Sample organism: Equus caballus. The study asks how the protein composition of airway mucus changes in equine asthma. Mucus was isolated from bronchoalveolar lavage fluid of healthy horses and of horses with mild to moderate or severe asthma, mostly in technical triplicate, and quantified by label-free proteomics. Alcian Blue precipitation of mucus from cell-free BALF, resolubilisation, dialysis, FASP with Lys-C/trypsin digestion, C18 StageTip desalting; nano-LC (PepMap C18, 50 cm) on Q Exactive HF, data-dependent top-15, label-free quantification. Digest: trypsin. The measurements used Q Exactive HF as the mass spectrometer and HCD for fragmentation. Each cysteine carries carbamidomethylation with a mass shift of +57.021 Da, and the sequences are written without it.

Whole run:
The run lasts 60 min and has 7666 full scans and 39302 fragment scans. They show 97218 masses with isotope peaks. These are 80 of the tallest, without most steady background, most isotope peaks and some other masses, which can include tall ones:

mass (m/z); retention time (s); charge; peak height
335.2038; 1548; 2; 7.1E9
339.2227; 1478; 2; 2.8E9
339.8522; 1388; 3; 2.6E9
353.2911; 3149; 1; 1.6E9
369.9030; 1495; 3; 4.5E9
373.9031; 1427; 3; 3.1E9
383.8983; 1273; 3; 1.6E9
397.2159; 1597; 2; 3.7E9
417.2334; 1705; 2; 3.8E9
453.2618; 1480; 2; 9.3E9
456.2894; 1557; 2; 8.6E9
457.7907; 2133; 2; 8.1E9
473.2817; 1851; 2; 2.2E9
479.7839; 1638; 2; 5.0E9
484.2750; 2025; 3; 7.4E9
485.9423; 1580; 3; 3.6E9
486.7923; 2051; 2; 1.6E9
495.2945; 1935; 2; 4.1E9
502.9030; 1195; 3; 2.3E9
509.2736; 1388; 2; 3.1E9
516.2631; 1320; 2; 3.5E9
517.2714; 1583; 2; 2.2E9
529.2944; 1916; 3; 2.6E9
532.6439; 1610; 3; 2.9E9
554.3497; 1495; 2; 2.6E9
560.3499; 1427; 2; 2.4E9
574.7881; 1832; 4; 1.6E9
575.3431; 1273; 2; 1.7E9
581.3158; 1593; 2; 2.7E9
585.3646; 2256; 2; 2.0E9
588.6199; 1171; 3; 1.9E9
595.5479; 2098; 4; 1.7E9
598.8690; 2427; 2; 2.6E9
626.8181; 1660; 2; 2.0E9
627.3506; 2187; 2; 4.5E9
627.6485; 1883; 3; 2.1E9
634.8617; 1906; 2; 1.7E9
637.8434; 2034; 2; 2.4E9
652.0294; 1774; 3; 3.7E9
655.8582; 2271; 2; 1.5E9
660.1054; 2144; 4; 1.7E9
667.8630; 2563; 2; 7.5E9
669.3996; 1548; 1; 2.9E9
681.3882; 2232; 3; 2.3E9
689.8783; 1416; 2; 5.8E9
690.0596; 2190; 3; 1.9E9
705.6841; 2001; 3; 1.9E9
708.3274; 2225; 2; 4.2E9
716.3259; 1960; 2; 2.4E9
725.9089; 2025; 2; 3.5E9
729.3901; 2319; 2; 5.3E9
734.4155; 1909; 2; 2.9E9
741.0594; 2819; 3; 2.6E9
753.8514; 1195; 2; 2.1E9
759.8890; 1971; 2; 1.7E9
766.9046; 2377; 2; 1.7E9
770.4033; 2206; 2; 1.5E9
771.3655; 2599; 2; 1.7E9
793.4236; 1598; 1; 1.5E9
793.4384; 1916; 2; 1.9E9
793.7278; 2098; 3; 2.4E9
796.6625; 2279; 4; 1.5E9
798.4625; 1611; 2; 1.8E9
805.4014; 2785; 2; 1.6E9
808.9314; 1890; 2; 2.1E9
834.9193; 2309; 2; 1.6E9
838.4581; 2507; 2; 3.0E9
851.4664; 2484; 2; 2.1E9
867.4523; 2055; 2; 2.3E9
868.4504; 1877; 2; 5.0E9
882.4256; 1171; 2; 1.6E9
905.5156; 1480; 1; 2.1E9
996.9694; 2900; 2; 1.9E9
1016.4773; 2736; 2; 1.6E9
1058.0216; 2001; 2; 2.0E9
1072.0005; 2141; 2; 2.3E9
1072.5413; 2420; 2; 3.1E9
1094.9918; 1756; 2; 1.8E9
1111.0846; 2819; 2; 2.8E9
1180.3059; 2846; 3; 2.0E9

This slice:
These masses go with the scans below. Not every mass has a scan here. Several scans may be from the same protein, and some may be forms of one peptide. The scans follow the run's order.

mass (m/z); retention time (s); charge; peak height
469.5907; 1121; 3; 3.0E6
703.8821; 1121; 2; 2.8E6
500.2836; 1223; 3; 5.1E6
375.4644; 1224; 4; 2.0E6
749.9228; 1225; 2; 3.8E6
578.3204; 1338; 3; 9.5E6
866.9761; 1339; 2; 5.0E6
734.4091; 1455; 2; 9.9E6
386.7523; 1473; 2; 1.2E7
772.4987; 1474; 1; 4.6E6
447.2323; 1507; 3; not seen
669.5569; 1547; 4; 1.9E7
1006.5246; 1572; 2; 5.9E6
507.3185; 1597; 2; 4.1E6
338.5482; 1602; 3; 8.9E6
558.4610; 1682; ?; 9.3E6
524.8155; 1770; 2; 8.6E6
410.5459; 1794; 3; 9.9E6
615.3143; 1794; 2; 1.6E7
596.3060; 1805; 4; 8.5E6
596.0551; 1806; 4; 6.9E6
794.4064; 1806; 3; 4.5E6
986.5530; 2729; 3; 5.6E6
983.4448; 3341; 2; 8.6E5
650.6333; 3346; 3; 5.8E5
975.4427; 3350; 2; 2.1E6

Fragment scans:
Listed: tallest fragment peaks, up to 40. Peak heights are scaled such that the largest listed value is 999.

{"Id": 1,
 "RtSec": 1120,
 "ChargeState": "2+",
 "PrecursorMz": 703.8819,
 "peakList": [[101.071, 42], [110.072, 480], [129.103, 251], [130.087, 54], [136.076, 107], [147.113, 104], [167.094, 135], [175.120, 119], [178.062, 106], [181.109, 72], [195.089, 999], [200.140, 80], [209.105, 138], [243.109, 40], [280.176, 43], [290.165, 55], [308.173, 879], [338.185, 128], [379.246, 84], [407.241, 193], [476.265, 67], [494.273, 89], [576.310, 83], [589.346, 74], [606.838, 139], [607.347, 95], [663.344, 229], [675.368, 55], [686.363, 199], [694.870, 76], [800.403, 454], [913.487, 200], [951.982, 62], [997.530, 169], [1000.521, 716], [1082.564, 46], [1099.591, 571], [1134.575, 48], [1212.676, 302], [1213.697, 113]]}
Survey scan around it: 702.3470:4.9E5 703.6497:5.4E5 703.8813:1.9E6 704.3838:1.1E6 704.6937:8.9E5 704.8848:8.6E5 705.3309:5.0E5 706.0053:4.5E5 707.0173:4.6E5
Peaks accounted for:
110.072,H immonium
167.094,a2
175.120,y1
195.089,b2
280.176,a3
290.165,b3-18
308.173,b3
338.185,int SIH
379.246,a4
407.241,b4
476.265,b5-18
494.273,b5
576.310,y5
589.346,b6-18
606.838,y11^2
607.347,b6
663.344,y6
675.368,y12^2
694.870,precursor-18^2
800.403,y7
913.487,y8
1000.521,y9
1082.564,y10-17
1099.591,y10
1212.676,y11
Peptide: GHLVSIHSSSLNR
Probability correct: 0.99
Source protein: C-type lectin domain-containing protein (LOC100147109, A0A3Q2I1Y5)

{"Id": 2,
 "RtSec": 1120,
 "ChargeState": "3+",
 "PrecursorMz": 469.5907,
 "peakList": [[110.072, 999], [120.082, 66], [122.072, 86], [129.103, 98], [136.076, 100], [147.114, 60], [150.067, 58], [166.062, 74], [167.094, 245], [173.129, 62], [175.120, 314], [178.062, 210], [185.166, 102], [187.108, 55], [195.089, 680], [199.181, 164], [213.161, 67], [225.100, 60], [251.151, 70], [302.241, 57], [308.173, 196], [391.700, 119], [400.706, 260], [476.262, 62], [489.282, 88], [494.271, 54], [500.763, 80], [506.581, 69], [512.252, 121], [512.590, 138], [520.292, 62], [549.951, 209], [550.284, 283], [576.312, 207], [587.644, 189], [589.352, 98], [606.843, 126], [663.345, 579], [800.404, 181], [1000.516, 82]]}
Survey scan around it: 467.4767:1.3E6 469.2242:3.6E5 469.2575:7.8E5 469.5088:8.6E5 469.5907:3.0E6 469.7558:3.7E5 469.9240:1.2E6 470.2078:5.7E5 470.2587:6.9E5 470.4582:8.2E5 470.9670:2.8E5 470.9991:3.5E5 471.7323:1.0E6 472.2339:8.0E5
The same neutral mass as scan 1, at another charge and at about the same time. Recurring here: that scan's b3, b5, y1, y5, y6, y7, y9 and y11^2.
Peaks accounted for:
110.072,H immonium
167.094,a2
175.120,y1
185.166,int LV-28
187.108,int VS
195.089,b2
213.161,int LV
225.100,int HS
251.151,int HL
308.173,b3
391.700,y7-18^2
400.706,y7^2
476.262,b5-18
489.282,y4
494.271,b5
500.763,y9^2
576.312,y5
589.352,b6-18
606.843,y11^2
663.345,y6
800.404,y7
1000.516,y9
Peptide: GHLVSIHSSSLNR
Probability correct: 0.99
Source protein: C-type lectin domain-containing protein (LOC100147109, A0A3Q2I1Y5)

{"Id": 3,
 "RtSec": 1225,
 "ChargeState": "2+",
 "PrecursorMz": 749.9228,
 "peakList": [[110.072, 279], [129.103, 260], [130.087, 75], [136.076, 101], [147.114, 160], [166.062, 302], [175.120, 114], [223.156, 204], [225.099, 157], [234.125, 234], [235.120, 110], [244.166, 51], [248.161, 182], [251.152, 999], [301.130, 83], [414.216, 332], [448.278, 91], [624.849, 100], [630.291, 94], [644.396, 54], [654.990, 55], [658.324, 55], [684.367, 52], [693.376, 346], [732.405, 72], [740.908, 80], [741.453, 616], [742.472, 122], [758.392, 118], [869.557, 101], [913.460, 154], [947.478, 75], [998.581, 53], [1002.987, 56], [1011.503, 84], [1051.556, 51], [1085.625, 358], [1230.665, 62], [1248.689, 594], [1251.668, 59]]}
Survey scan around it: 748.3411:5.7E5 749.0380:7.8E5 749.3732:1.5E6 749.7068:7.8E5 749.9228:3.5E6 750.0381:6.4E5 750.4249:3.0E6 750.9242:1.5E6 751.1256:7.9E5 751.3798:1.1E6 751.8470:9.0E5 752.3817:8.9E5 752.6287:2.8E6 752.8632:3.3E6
Peaks accounted for:
110.072,H immonium
129.103,y1-18
130.087,y1-17
136.076,Y immonium
147.114,y1
223.156,a2
248.161,y2
251.152,b2
301.130,int HY
414.216,b3
448.278,y4
624.849,y11^2
630.291,b5
644.396,y6
684.367,y12-18^2
693.376,y12^2
740.908,precursor-18^2
741.453,y7
758.392,b6
869.557,y8
998.581,y9
1051.556,b9
1085.625,y10
1230.665,y11-18
1248.689,y11
1251.668,b11
Peptide: LHYSEKPPVSITK
Probability correct: 0.99
Source protein: Glycerophosphocholine phosphodiesterase GPCPD1 (GPCPD1, A0A3Q2ICJ7)

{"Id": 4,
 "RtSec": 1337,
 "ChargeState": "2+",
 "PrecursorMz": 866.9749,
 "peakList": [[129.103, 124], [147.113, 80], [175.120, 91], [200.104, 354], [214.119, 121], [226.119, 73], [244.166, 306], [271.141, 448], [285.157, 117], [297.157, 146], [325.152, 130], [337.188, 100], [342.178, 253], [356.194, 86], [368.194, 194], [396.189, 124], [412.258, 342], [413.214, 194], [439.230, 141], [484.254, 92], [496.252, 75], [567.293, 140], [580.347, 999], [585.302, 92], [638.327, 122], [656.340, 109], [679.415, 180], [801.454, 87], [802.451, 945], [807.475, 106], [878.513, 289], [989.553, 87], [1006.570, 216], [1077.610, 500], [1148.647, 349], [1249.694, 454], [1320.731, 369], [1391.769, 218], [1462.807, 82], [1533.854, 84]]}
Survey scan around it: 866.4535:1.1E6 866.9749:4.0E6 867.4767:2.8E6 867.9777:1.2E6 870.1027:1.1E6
Peaks accounted for:
129.103,y1-18
147.113,y1
200.104,b2
214.119,int AAA
244.166,y2
271.141,b3
285.157,int AAAA
325.152,b4-17
337.188,int PAPA
342.178,b4
396.189,b5-17
412.258,y4
413.214,b5
484.254,b6
567.293,b7-18
580.347,y6
585.302,b7
638.327,b8-18
656.340,b8
679.415,y7
807.475,y8
878.513,y9
989.553,y10-17
1006.570,y10
1077.610,y11
1148.647,y12
1249.694,y13
1320.731,y14
1391.769,y15
1462.807,y16
1533.854,y17
Peptide: AQAAAATAAQAQVPAPAPK
Probability correct: 0.99
Source protein: Ribosomal protein L29 (RPL29, A0A9L0SIR1)

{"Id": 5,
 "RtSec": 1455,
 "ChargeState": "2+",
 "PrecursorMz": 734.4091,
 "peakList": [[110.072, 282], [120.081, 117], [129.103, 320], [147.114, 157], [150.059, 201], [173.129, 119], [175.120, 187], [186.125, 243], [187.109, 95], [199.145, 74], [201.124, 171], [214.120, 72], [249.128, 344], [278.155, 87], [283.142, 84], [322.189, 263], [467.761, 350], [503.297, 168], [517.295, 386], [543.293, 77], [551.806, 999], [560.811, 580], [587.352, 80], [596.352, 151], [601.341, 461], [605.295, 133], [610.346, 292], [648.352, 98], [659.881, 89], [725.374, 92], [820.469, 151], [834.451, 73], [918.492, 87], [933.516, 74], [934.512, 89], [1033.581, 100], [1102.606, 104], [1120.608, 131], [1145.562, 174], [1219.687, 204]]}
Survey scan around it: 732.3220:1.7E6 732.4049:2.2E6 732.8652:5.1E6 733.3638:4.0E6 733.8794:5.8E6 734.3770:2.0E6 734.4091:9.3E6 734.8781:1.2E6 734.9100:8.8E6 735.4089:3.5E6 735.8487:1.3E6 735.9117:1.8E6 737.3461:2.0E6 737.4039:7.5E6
Peaks accounted for:
110.072,H immonium
150.059,y1
173.129,a2
186.125,int GK
187.109,int VS
199.145,int VV
201.124,b2
214.120,int VN
249.128,y2
467.761,b9^2
517.295,b10^2
551.806,b11-18^2
560.811,b11^2
601.341,b12-18^2
610.346,b12^2
648.352,int PTHVNV
659.881,b13^2
820.469,b8
934.512,b9
1033.581,b10
1102.606,b11-18
1120.608,b11
1219.687,b12
Peptide: LSGKPTHVNVSVVM
Probability correct: 0.99
Source protein: Ig-like domain-containing protein (A0A9L0SDG9)

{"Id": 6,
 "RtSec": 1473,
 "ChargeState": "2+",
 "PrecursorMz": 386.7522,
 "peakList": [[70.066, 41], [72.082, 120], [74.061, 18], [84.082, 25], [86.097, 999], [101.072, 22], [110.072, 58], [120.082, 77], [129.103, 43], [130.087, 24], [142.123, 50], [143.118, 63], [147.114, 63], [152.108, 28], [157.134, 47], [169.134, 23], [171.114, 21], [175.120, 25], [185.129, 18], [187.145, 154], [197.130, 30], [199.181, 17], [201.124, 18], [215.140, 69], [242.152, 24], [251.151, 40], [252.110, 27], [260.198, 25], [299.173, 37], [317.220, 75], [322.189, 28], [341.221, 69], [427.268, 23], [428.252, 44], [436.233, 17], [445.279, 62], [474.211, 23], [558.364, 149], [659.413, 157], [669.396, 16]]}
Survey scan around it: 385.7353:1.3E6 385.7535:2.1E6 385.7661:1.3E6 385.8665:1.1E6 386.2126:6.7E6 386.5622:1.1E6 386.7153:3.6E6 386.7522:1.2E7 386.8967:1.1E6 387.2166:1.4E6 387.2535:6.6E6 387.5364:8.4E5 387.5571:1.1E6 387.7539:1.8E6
Peaks accounted for:
74.061,T immonium
84.082,K-17 immonium
86.097,L/I immonium
101.072,Q immonium
129.103,y1-18
130.087,y1-17
143.118,int GL-28
147.114,y1
171.114,int GL
187.145,a2
197.130,b2-18
215.140,b2
242.152,int IQ
260.198,y2
299.173,int IQG
317.220,y3
427.268,y4-18
428.252,y4-17
445.279,y4
558.364,y5
659.413,y6
Peptide: LTIQGLK
Probability correct: 0.95
Source protein: Aconitate hydratase, mitochondrial (ACO2, A0A9L0RDF4)

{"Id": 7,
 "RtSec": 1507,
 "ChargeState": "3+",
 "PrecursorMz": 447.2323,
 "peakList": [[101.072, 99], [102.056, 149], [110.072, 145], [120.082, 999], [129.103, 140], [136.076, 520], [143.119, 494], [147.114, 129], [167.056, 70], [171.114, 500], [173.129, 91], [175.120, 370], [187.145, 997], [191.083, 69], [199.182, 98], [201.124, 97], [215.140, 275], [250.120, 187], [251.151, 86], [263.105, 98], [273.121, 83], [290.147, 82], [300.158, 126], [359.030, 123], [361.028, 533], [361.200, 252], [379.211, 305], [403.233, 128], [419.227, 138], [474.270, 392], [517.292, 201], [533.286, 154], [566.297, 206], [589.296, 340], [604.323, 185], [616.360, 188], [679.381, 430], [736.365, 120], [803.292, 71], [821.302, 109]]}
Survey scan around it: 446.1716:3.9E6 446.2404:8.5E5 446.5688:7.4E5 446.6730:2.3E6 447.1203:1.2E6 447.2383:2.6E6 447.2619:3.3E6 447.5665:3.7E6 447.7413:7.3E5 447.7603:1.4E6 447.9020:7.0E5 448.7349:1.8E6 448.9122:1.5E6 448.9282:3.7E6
Peaks accounted for:
101.072,Q immonium
110.072,H immonium
120.082,F immonium
175.120,y1
251.151,b2
273.121,y2-17
290.147,y2
300.158,int DAL
361.200,b3-18
379.211,b3
403.233,y3
474.270,y4
533.286,b5
589.296,y5
604.323,b6
736.365,y6
Peptide: HIQPGAFDALDR
Probability correct: 0.99
Source protein: Vasorin (VASN, F6WNQ7)

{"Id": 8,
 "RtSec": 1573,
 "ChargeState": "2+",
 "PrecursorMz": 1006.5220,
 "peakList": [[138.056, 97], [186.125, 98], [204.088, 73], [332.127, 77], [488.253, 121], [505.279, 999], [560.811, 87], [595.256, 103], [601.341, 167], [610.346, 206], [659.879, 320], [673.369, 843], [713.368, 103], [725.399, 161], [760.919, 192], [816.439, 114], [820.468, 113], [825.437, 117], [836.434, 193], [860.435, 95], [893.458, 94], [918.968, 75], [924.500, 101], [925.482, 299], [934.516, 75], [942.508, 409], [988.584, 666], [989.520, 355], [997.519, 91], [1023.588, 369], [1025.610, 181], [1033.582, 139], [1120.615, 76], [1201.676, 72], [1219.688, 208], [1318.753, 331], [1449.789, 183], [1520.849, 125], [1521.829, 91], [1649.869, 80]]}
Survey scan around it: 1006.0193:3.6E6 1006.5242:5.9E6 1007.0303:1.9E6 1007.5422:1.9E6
Compared with scan 5, this peptide measures about 544.23 Da heavier. The peaks in common include scan 5's b8, b9, b10, b11, b11^2, b12, b12^2 and b13^2.
Peaks accounted for:
332.127,int MAE
560.811,b11^2
601.341,b12-18^2
610.346,b12^2
659.879,b13^2
725.399,b14^2
760.919,b15^2
816.439,b16-18^2
820.468,b8
825.437,b16^2
934.516,b9
997.519,precursor-18^2
1033.582,b10
1120.615,b11
1201.676,b12-18
1219.688,b12
1318.753,b13
1449.789,b14
1649.869,b16
Peptide: LSGKPTHVNVSVVMAEADGT
Probability correct: 0.90
Source protein: Ig-like domain-containing protein (A0A9L0SDG9)

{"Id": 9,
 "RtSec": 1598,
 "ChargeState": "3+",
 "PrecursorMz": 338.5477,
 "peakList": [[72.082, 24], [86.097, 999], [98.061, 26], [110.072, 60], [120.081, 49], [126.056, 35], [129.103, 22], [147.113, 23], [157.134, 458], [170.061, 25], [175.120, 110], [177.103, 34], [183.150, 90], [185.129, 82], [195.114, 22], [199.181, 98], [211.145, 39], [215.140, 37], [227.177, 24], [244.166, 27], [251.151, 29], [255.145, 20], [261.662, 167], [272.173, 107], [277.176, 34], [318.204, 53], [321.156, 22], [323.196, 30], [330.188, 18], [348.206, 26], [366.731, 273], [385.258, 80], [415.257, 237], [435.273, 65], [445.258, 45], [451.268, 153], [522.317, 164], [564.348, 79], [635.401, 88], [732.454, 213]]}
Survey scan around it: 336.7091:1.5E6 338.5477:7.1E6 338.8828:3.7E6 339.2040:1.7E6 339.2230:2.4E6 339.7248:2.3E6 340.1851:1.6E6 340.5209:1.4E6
Peaks accounted for:
86.097,L/I immonium
110.072,H immonium
157.134,a2
175.120,y1
183.150,int LP-28
185.129,b2
195.114,int PP
211.145,int LP
251.151,int LH
255.145,y2-17
261.662,y4^2
272.173,y2
277.176,y7^3
318.204,y5^2
348.206,int PLH
366.731,y6^2
385.258,y3
415.257,y7^2
445.258,int PPLH
522.317,y4
635.401,y5
732.454,y6
Peptide: ALPPLHLPR
Probability correct: 0.99
Source protein: Vasorin (VASN, F6WNQ7)

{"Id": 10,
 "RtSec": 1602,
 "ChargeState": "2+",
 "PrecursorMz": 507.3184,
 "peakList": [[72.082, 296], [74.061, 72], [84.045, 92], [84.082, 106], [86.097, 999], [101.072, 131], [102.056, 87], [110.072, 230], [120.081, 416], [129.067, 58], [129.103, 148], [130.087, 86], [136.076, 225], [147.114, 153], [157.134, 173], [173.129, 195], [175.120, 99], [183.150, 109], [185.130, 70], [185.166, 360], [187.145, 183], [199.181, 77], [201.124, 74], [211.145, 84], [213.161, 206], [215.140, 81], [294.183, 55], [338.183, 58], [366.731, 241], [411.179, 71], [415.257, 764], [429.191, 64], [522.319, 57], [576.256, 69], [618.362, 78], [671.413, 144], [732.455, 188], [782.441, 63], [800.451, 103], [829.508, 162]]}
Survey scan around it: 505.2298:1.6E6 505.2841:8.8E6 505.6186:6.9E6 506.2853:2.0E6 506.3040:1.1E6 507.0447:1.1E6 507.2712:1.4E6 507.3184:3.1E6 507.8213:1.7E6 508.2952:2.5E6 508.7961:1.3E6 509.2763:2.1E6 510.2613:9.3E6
The same neutral mass as scan 9, in a different charge state and at about the same time. Recurring here: scan 9's b2, y1, y4, y6, y6^2 and y7^2.
Peaks accounted for:
86.097,L/I immonium
110.072,H immonium
157.134,a2
175.120,y1
183.150,int LP-28
185.130,b2
211.145,int LP
366.731,y6^2
415.257,y7^2
522.319,y4
732.455,y6
829.508,y7
Peptide: ALPPLHLPR
Probability correct: 0.95
Source protein: Vasorin (VASN, F6WNQ7)

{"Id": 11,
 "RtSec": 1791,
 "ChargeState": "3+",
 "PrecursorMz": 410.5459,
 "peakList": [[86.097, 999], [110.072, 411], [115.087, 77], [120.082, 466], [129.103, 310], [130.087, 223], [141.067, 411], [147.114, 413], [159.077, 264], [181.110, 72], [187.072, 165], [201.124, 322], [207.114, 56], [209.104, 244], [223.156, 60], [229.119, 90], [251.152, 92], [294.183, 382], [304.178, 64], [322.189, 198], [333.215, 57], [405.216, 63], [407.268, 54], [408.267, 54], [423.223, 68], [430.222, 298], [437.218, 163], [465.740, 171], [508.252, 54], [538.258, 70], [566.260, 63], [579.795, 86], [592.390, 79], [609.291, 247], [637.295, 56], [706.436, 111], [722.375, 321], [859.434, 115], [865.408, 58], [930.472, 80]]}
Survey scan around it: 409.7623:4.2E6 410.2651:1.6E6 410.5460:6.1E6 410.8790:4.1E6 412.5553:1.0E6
Peaks accounted for:
86.097,L/I immonium
110.072,H immonium
120.082,F immonium
129.103,y1-18
130.087,y1-17
147.114,y1
159.077,a2
181.110,int AH-28
187.072,b2
201.124,int DI-28
209.104,int AH
223.156,int HL-28
229.119,int DI
251.152,int HL
294.183,y2
322.189,int IAH
405.216,y3-18
423.223,y3
430.222,y7^2
437.218,int DIAH
465.740,y8^2
508.252,b5
538.258,y4
579.795,y10^2
609.291,y5
722.375,y6
859.434,y7
930.472,y8
Peptide: ADIAHLADEFK
Probability correct: 0.99
Source protein: Aconitate hydratase, mitochondrial (ACO2, A0A9L0RDF4)

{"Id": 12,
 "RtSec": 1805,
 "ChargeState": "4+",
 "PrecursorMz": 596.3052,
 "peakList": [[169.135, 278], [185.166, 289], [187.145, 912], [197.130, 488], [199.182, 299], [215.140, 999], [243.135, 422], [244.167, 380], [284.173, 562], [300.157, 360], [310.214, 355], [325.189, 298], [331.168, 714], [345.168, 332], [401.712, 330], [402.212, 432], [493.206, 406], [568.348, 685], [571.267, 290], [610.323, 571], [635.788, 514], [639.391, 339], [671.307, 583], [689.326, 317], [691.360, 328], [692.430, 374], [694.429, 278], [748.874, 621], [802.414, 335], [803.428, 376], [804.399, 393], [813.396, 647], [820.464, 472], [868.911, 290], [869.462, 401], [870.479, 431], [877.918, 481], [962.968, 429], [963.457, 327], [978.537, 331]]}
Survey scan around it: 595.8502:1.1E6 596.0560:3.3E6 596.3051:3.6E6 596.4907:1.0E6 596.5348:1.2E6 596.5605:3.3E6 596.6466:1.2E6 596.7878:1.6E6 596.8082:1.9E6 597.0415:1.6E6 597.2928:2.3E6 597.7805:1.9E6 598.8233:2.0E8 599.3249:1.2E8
Peaks accounted for:
187.145,a2
197.130,b2-18
215.140,b2
284.173,y2
300.157,int LEG
310.214,b3-18
691.360,y12^2
694.429,y6
748.874,y13^2
804.399,y14-18^2
813.396,y14^2
868.911,y15-18^2
877.918,y15^2
962.968,y17^2
Peptide: LTLEGLEEDDDDRVSPTVLHK isolated at M+1
Probability correct: 0.90
Source protein: Glycerophosphocholine phosphodiesterase GPCPD1 (GPCPD1, A0A3Q2ICJ7)

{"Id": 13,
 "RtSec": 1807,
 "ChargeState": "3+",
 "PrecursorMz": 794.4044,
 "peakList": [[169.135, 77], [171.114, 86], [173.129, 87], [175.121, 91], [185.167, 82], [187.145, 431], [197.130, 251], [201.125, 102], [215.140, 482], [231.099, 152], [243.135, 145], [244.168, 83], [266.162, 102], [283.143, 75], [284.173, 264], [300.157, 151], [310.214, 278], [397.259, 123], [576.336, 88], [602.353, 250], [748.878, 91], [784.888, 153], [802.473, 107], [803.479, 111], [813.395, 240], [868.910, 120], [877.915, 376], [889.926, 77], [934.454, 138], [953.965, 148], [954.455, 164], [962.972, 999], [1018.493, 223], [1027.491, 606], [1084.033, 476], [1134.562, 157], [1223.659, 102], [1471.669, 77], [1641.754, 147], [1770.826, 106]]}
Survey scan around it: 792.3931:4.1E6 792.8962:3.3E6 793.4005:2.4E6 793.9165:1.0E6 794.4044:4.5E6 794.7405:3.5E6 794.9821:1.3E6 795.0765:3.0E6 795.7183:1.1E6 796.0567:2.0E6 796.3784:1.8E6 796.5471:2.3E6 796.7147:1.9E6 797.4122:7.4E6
Peaks accounted for:
171.114,int GL
173.129,int TV-28
187.145,a2
197.130,b2-18
201.125,int TV
215.140,b2
243.135,int LE
266.162,y2-18
284.173,y2
300.157,int LEG
310.214,b3-18
397.259,y3
576.336,y10^2
748.878,y13^2
813.395,y14^2
868.910,y15-18^2
877.915,y15^2
934.454,y16^2
953.965,y17-18^2
954.455,y17-17^2
962.972,y17^2
1018.493,y18-18^2
1027.491,y18^2
1084.033,y19^2
1134.562,y20^2
Peptide: LTLEGLEEDDDDRVSPTVLHK
Probability correct: 0.99
Source protein: Glycerophosphocholine phosphodiesterase GPCPD1 (GPCPD1, A0A3Q2ICJ7)

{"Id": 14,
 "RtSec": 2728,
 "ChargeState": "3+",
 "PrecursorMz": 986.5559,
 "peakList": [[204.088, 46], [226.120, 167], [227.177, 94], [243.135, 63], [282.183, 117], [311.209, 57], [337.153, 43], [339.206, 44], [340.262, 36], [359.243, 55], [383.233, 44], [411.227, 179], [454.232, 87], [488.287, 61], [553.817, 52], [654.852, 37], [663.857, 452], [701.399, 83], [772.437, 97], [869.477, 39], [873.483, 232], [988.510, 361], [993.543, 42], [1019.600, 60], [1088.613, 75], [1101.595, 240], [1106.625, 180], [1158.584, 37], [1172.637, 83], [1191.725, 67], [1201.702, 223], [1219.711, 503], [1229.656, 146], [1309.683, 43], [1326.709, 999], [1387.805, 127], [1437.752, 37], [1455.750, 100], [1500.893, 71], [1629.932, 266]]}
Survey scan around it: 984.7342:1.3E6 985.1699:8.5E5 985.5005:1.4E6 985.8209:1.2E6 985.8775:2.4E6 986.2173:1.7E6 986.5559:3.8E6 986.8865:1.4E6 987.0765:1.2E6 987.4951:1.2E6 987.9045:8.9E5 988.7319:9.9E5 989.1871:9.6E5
Peaks accounted for:
226.120,int PGA
227.177,b2
243.135,int LE
282.183,int LPA
339.206,int PGAL
340.262,b3
359.243,y3
411.227,int PALE
454.232,int PGALD
488.287,y4
553.817,b10^2
654.852,y13-18^2
663.857,y13^2
701.399,y6
772.437,y7
873.483,y8
988.510,y9
1019.600,b9
1088.613,b10-18
1101.595,y10
1106.625,b10
1172.637,y11
1191.725,a11
1201.702,b11-18
1219.711,b11
1229.656,y12
1309.683,y13-17
1326.709,y13
1387.805,b13
1437.752,y14-18
1455.750,y14
1500.893,b14
1629.932,b15
Peptide: LLLLDLSHNSLPALEPGALDTANVEALR isolated at M+2
Probability correct: 0.99
Source protein: Vasorin (VASN, F6WNQ7)

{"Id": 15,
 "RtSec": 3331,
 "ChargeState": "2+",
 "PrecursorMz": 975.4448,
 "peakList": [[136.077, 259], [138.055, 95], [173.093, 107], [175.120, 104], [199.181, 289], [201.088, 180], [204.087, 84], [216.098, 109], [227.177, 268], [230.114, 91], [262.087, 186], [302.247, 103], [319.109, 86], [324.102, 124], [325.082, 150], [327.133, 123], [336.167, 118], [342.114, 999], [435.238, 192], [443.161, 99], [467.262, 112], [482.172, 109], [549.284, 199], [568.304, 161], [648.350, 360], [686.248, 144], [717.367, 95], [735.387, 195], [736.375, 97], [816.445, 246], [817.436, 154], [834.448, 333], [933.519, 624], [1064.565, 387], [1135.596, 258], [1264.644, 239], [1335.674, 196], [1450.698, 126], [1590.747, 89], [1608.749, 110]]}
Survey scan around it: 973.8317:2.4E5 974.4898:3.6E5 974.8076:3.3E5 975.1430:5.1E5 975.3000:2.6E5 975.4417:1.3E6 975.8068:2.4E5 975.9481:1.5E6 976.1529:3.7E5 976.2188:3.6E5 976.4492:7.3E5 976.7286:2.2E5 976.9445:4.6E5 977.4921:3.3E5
Peaks accounted for:
136.077,Y immonium
173.093,int AE-28
201.088,int AE
262.087,int TC
319.109,int GTC
324.102,y2-18
336.167,b3
342.114,y2
435.238,b4
443.161,y3
467.262,b9^2
482.172,y4-18
549.284,b5
568.304,b11^2
648.350,b6
686.248,y6
717.367,b7-18
735.387,b7
816.445,b8-18
817.436,b8-17
834.448,b8
933.519,b9
1064.565,b10
1135.596,b11
1264.644,b12
1335.674,b13
1450.698,b14
1590.747,b16-18
1608.749,b16
Peptide: PTHVNVSVVMAEADGTCY
Probability correct: 0.98
Source protein: Ig-like domain-containing protein (A0A9L0SDG9)

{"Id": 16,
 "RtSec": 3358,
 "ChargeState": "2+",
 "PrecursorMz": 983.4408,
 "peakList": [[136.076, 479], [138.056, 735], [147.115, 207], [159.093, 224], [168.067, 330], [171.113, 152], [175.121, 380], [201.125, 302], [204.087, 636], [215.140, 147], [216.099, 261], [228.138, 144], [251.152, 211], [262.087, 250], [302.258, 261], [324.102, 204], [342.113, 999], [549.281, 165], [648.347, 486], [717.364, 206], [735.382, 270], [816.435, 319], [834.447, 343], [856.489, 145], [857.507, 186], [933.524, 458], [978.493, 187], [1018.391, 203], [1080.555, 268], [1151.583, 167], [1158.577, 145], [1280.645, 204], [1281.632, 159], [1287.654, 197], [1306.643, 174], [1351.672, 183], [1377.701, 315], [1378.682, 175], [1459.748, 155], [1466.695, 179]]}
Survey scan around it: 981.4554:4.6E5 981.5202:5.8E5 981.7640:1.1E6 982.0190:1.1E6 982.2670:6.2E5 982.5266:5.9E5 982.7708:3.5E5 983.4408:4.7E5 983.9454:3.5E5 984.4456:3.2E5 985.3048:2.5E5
Compared with scan 15, this peptide measures about 15.99 Da heavier. Shared peaks include that scan's b5, b6, b7, b8, b9 and y2. Moved by the same mass: that scan's b10 to 1080.555, b11 to 1151.583, b12 to 1280.645, b13 to 1351.672, b14 to 1466.695.
Peaks accounted for:
136.076,Y immonium
171.113,a2
262.087,int TC
324.102,y2-18
342.113,y2
549.281,b5
648.347,b6
717.364,b7-18
735.382,b7
816.435,b8-18
834.447,b8
933.524,b9
1080.555,b10
1151.583,b11
1280.645,b12
1351.672,b13
1466.695,b14
Peptide: PTHVNVSVVM[Oxidation]AEADGTCY
Probability correct: 0.99
Source protein: Ig-like domain-containing protein (A0A9L0SDG9)

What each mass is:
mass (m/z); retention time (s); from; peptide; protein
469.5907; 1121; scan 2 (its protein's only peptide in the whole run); GHLVSIHSSSLNR; C-type lectin domain-containing protein (A0A3Q2I1Y5) (rests on one peptide)
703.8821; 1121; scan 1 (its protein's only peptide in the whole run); GHLVSIHSSSLNR; C-type lectin domain-containing protein (A0A3Q2I1Y5) (rests on one peptide)
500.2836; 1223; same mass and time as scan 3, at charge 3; LHYSEKPPVSITK; GPCPD1
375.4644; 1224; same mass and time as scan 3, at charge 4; LHYSEKPPVSITK; GPCPD1
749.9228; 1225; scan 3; LHYSEKPPVSITK; GPCPD1
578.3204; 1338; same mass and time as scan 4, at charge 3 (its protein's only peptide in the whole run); AQAAAATAAQAQVPAPAPK; RPL29 (rests on one peptide)
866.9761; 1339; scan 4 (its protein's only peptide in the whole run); AQAAAATAAQAQVPAPAPK; RPL29 (rests on one peptide)
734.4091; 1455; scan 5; LSGKPTHVNVSVVM; Ig-like domain-containing protein (A0A9L0SDG9)
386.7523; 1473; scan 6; LTIQGLK; ACO2
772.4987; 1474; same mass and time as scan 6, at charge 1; LTIQGLK; ACO2
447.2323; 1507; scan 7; HIQPGAFDALDR; VASN
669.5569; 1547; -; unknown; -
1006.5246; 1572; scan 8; LSGKPTHVNVSVVMAEADGT; Ig-like domain-containing protein (A0A9L0SDG9)
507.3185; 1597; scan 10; ALPPLHLPR; VASN
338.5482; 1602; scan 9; ALPPLHLPR; VASN
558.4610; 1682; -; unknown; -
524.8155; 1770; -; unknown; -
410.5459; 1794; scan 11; ADIAHLADEFK; ACO2
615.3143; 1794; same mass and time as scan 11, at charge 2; ADIAHLADEFK; ACO2
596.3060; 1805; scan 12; LTLEGLEEDDDDRVSPTVLHK isolated at M+1; GPCPD1
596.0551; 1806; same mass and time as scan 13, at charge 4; LTLEGLEEDDDDRVSPTVLHK; GPCPD1
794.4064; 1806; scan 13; LTLEGLEEDDDDRVSPTVLHK; GPCPD1
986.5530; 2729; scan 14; LLLLDLSHNSLPALEPGALDTANVEALR isolated at M+2; VASN
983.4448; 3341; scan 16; PTHVNVSVVM[Oxidation]AEADGTCY; Ig-like domain-containing protein (A0A9L0SDG9)
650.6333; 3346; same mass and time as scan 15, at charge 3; PTHVNVSVVMAEADGTCY; Ig-like domain-containing protein (A0A9L0SDG9)
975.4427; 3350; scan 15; PTHVNVSVVMAEADGTCY; Ig-like domain-containing protein (A0A9L0SDG9)

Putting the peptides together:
- Scans 3, 12 and 13: 2 peptides of Glycerophosphocholine phosphodiesterase GPCPD1 (GPCPD1, A0A3Q2ICJ7). These scans cover residues 137-149 and 161-181 of its 673 residues.
- Scans 5, 8, 15 and 16: 3 peptides of Ig-like domain-containing protein (A0A9L0SDG9). These scans cover residues 364-385 of its 385 residues.
- Scans 6 and 11: 2 peptides of Aconitate hydratase, mitochondrial (ACO2, A0A9L0RDF4). These scans cover residues 344-354 and 755-761 of its 812 residues.
- Scans 7, 9, 10 and 14: 3 peptides of Vasorin (VASN, F6WNQ7). These scans cover residues 139-150 and 163-199 of its 674 residues.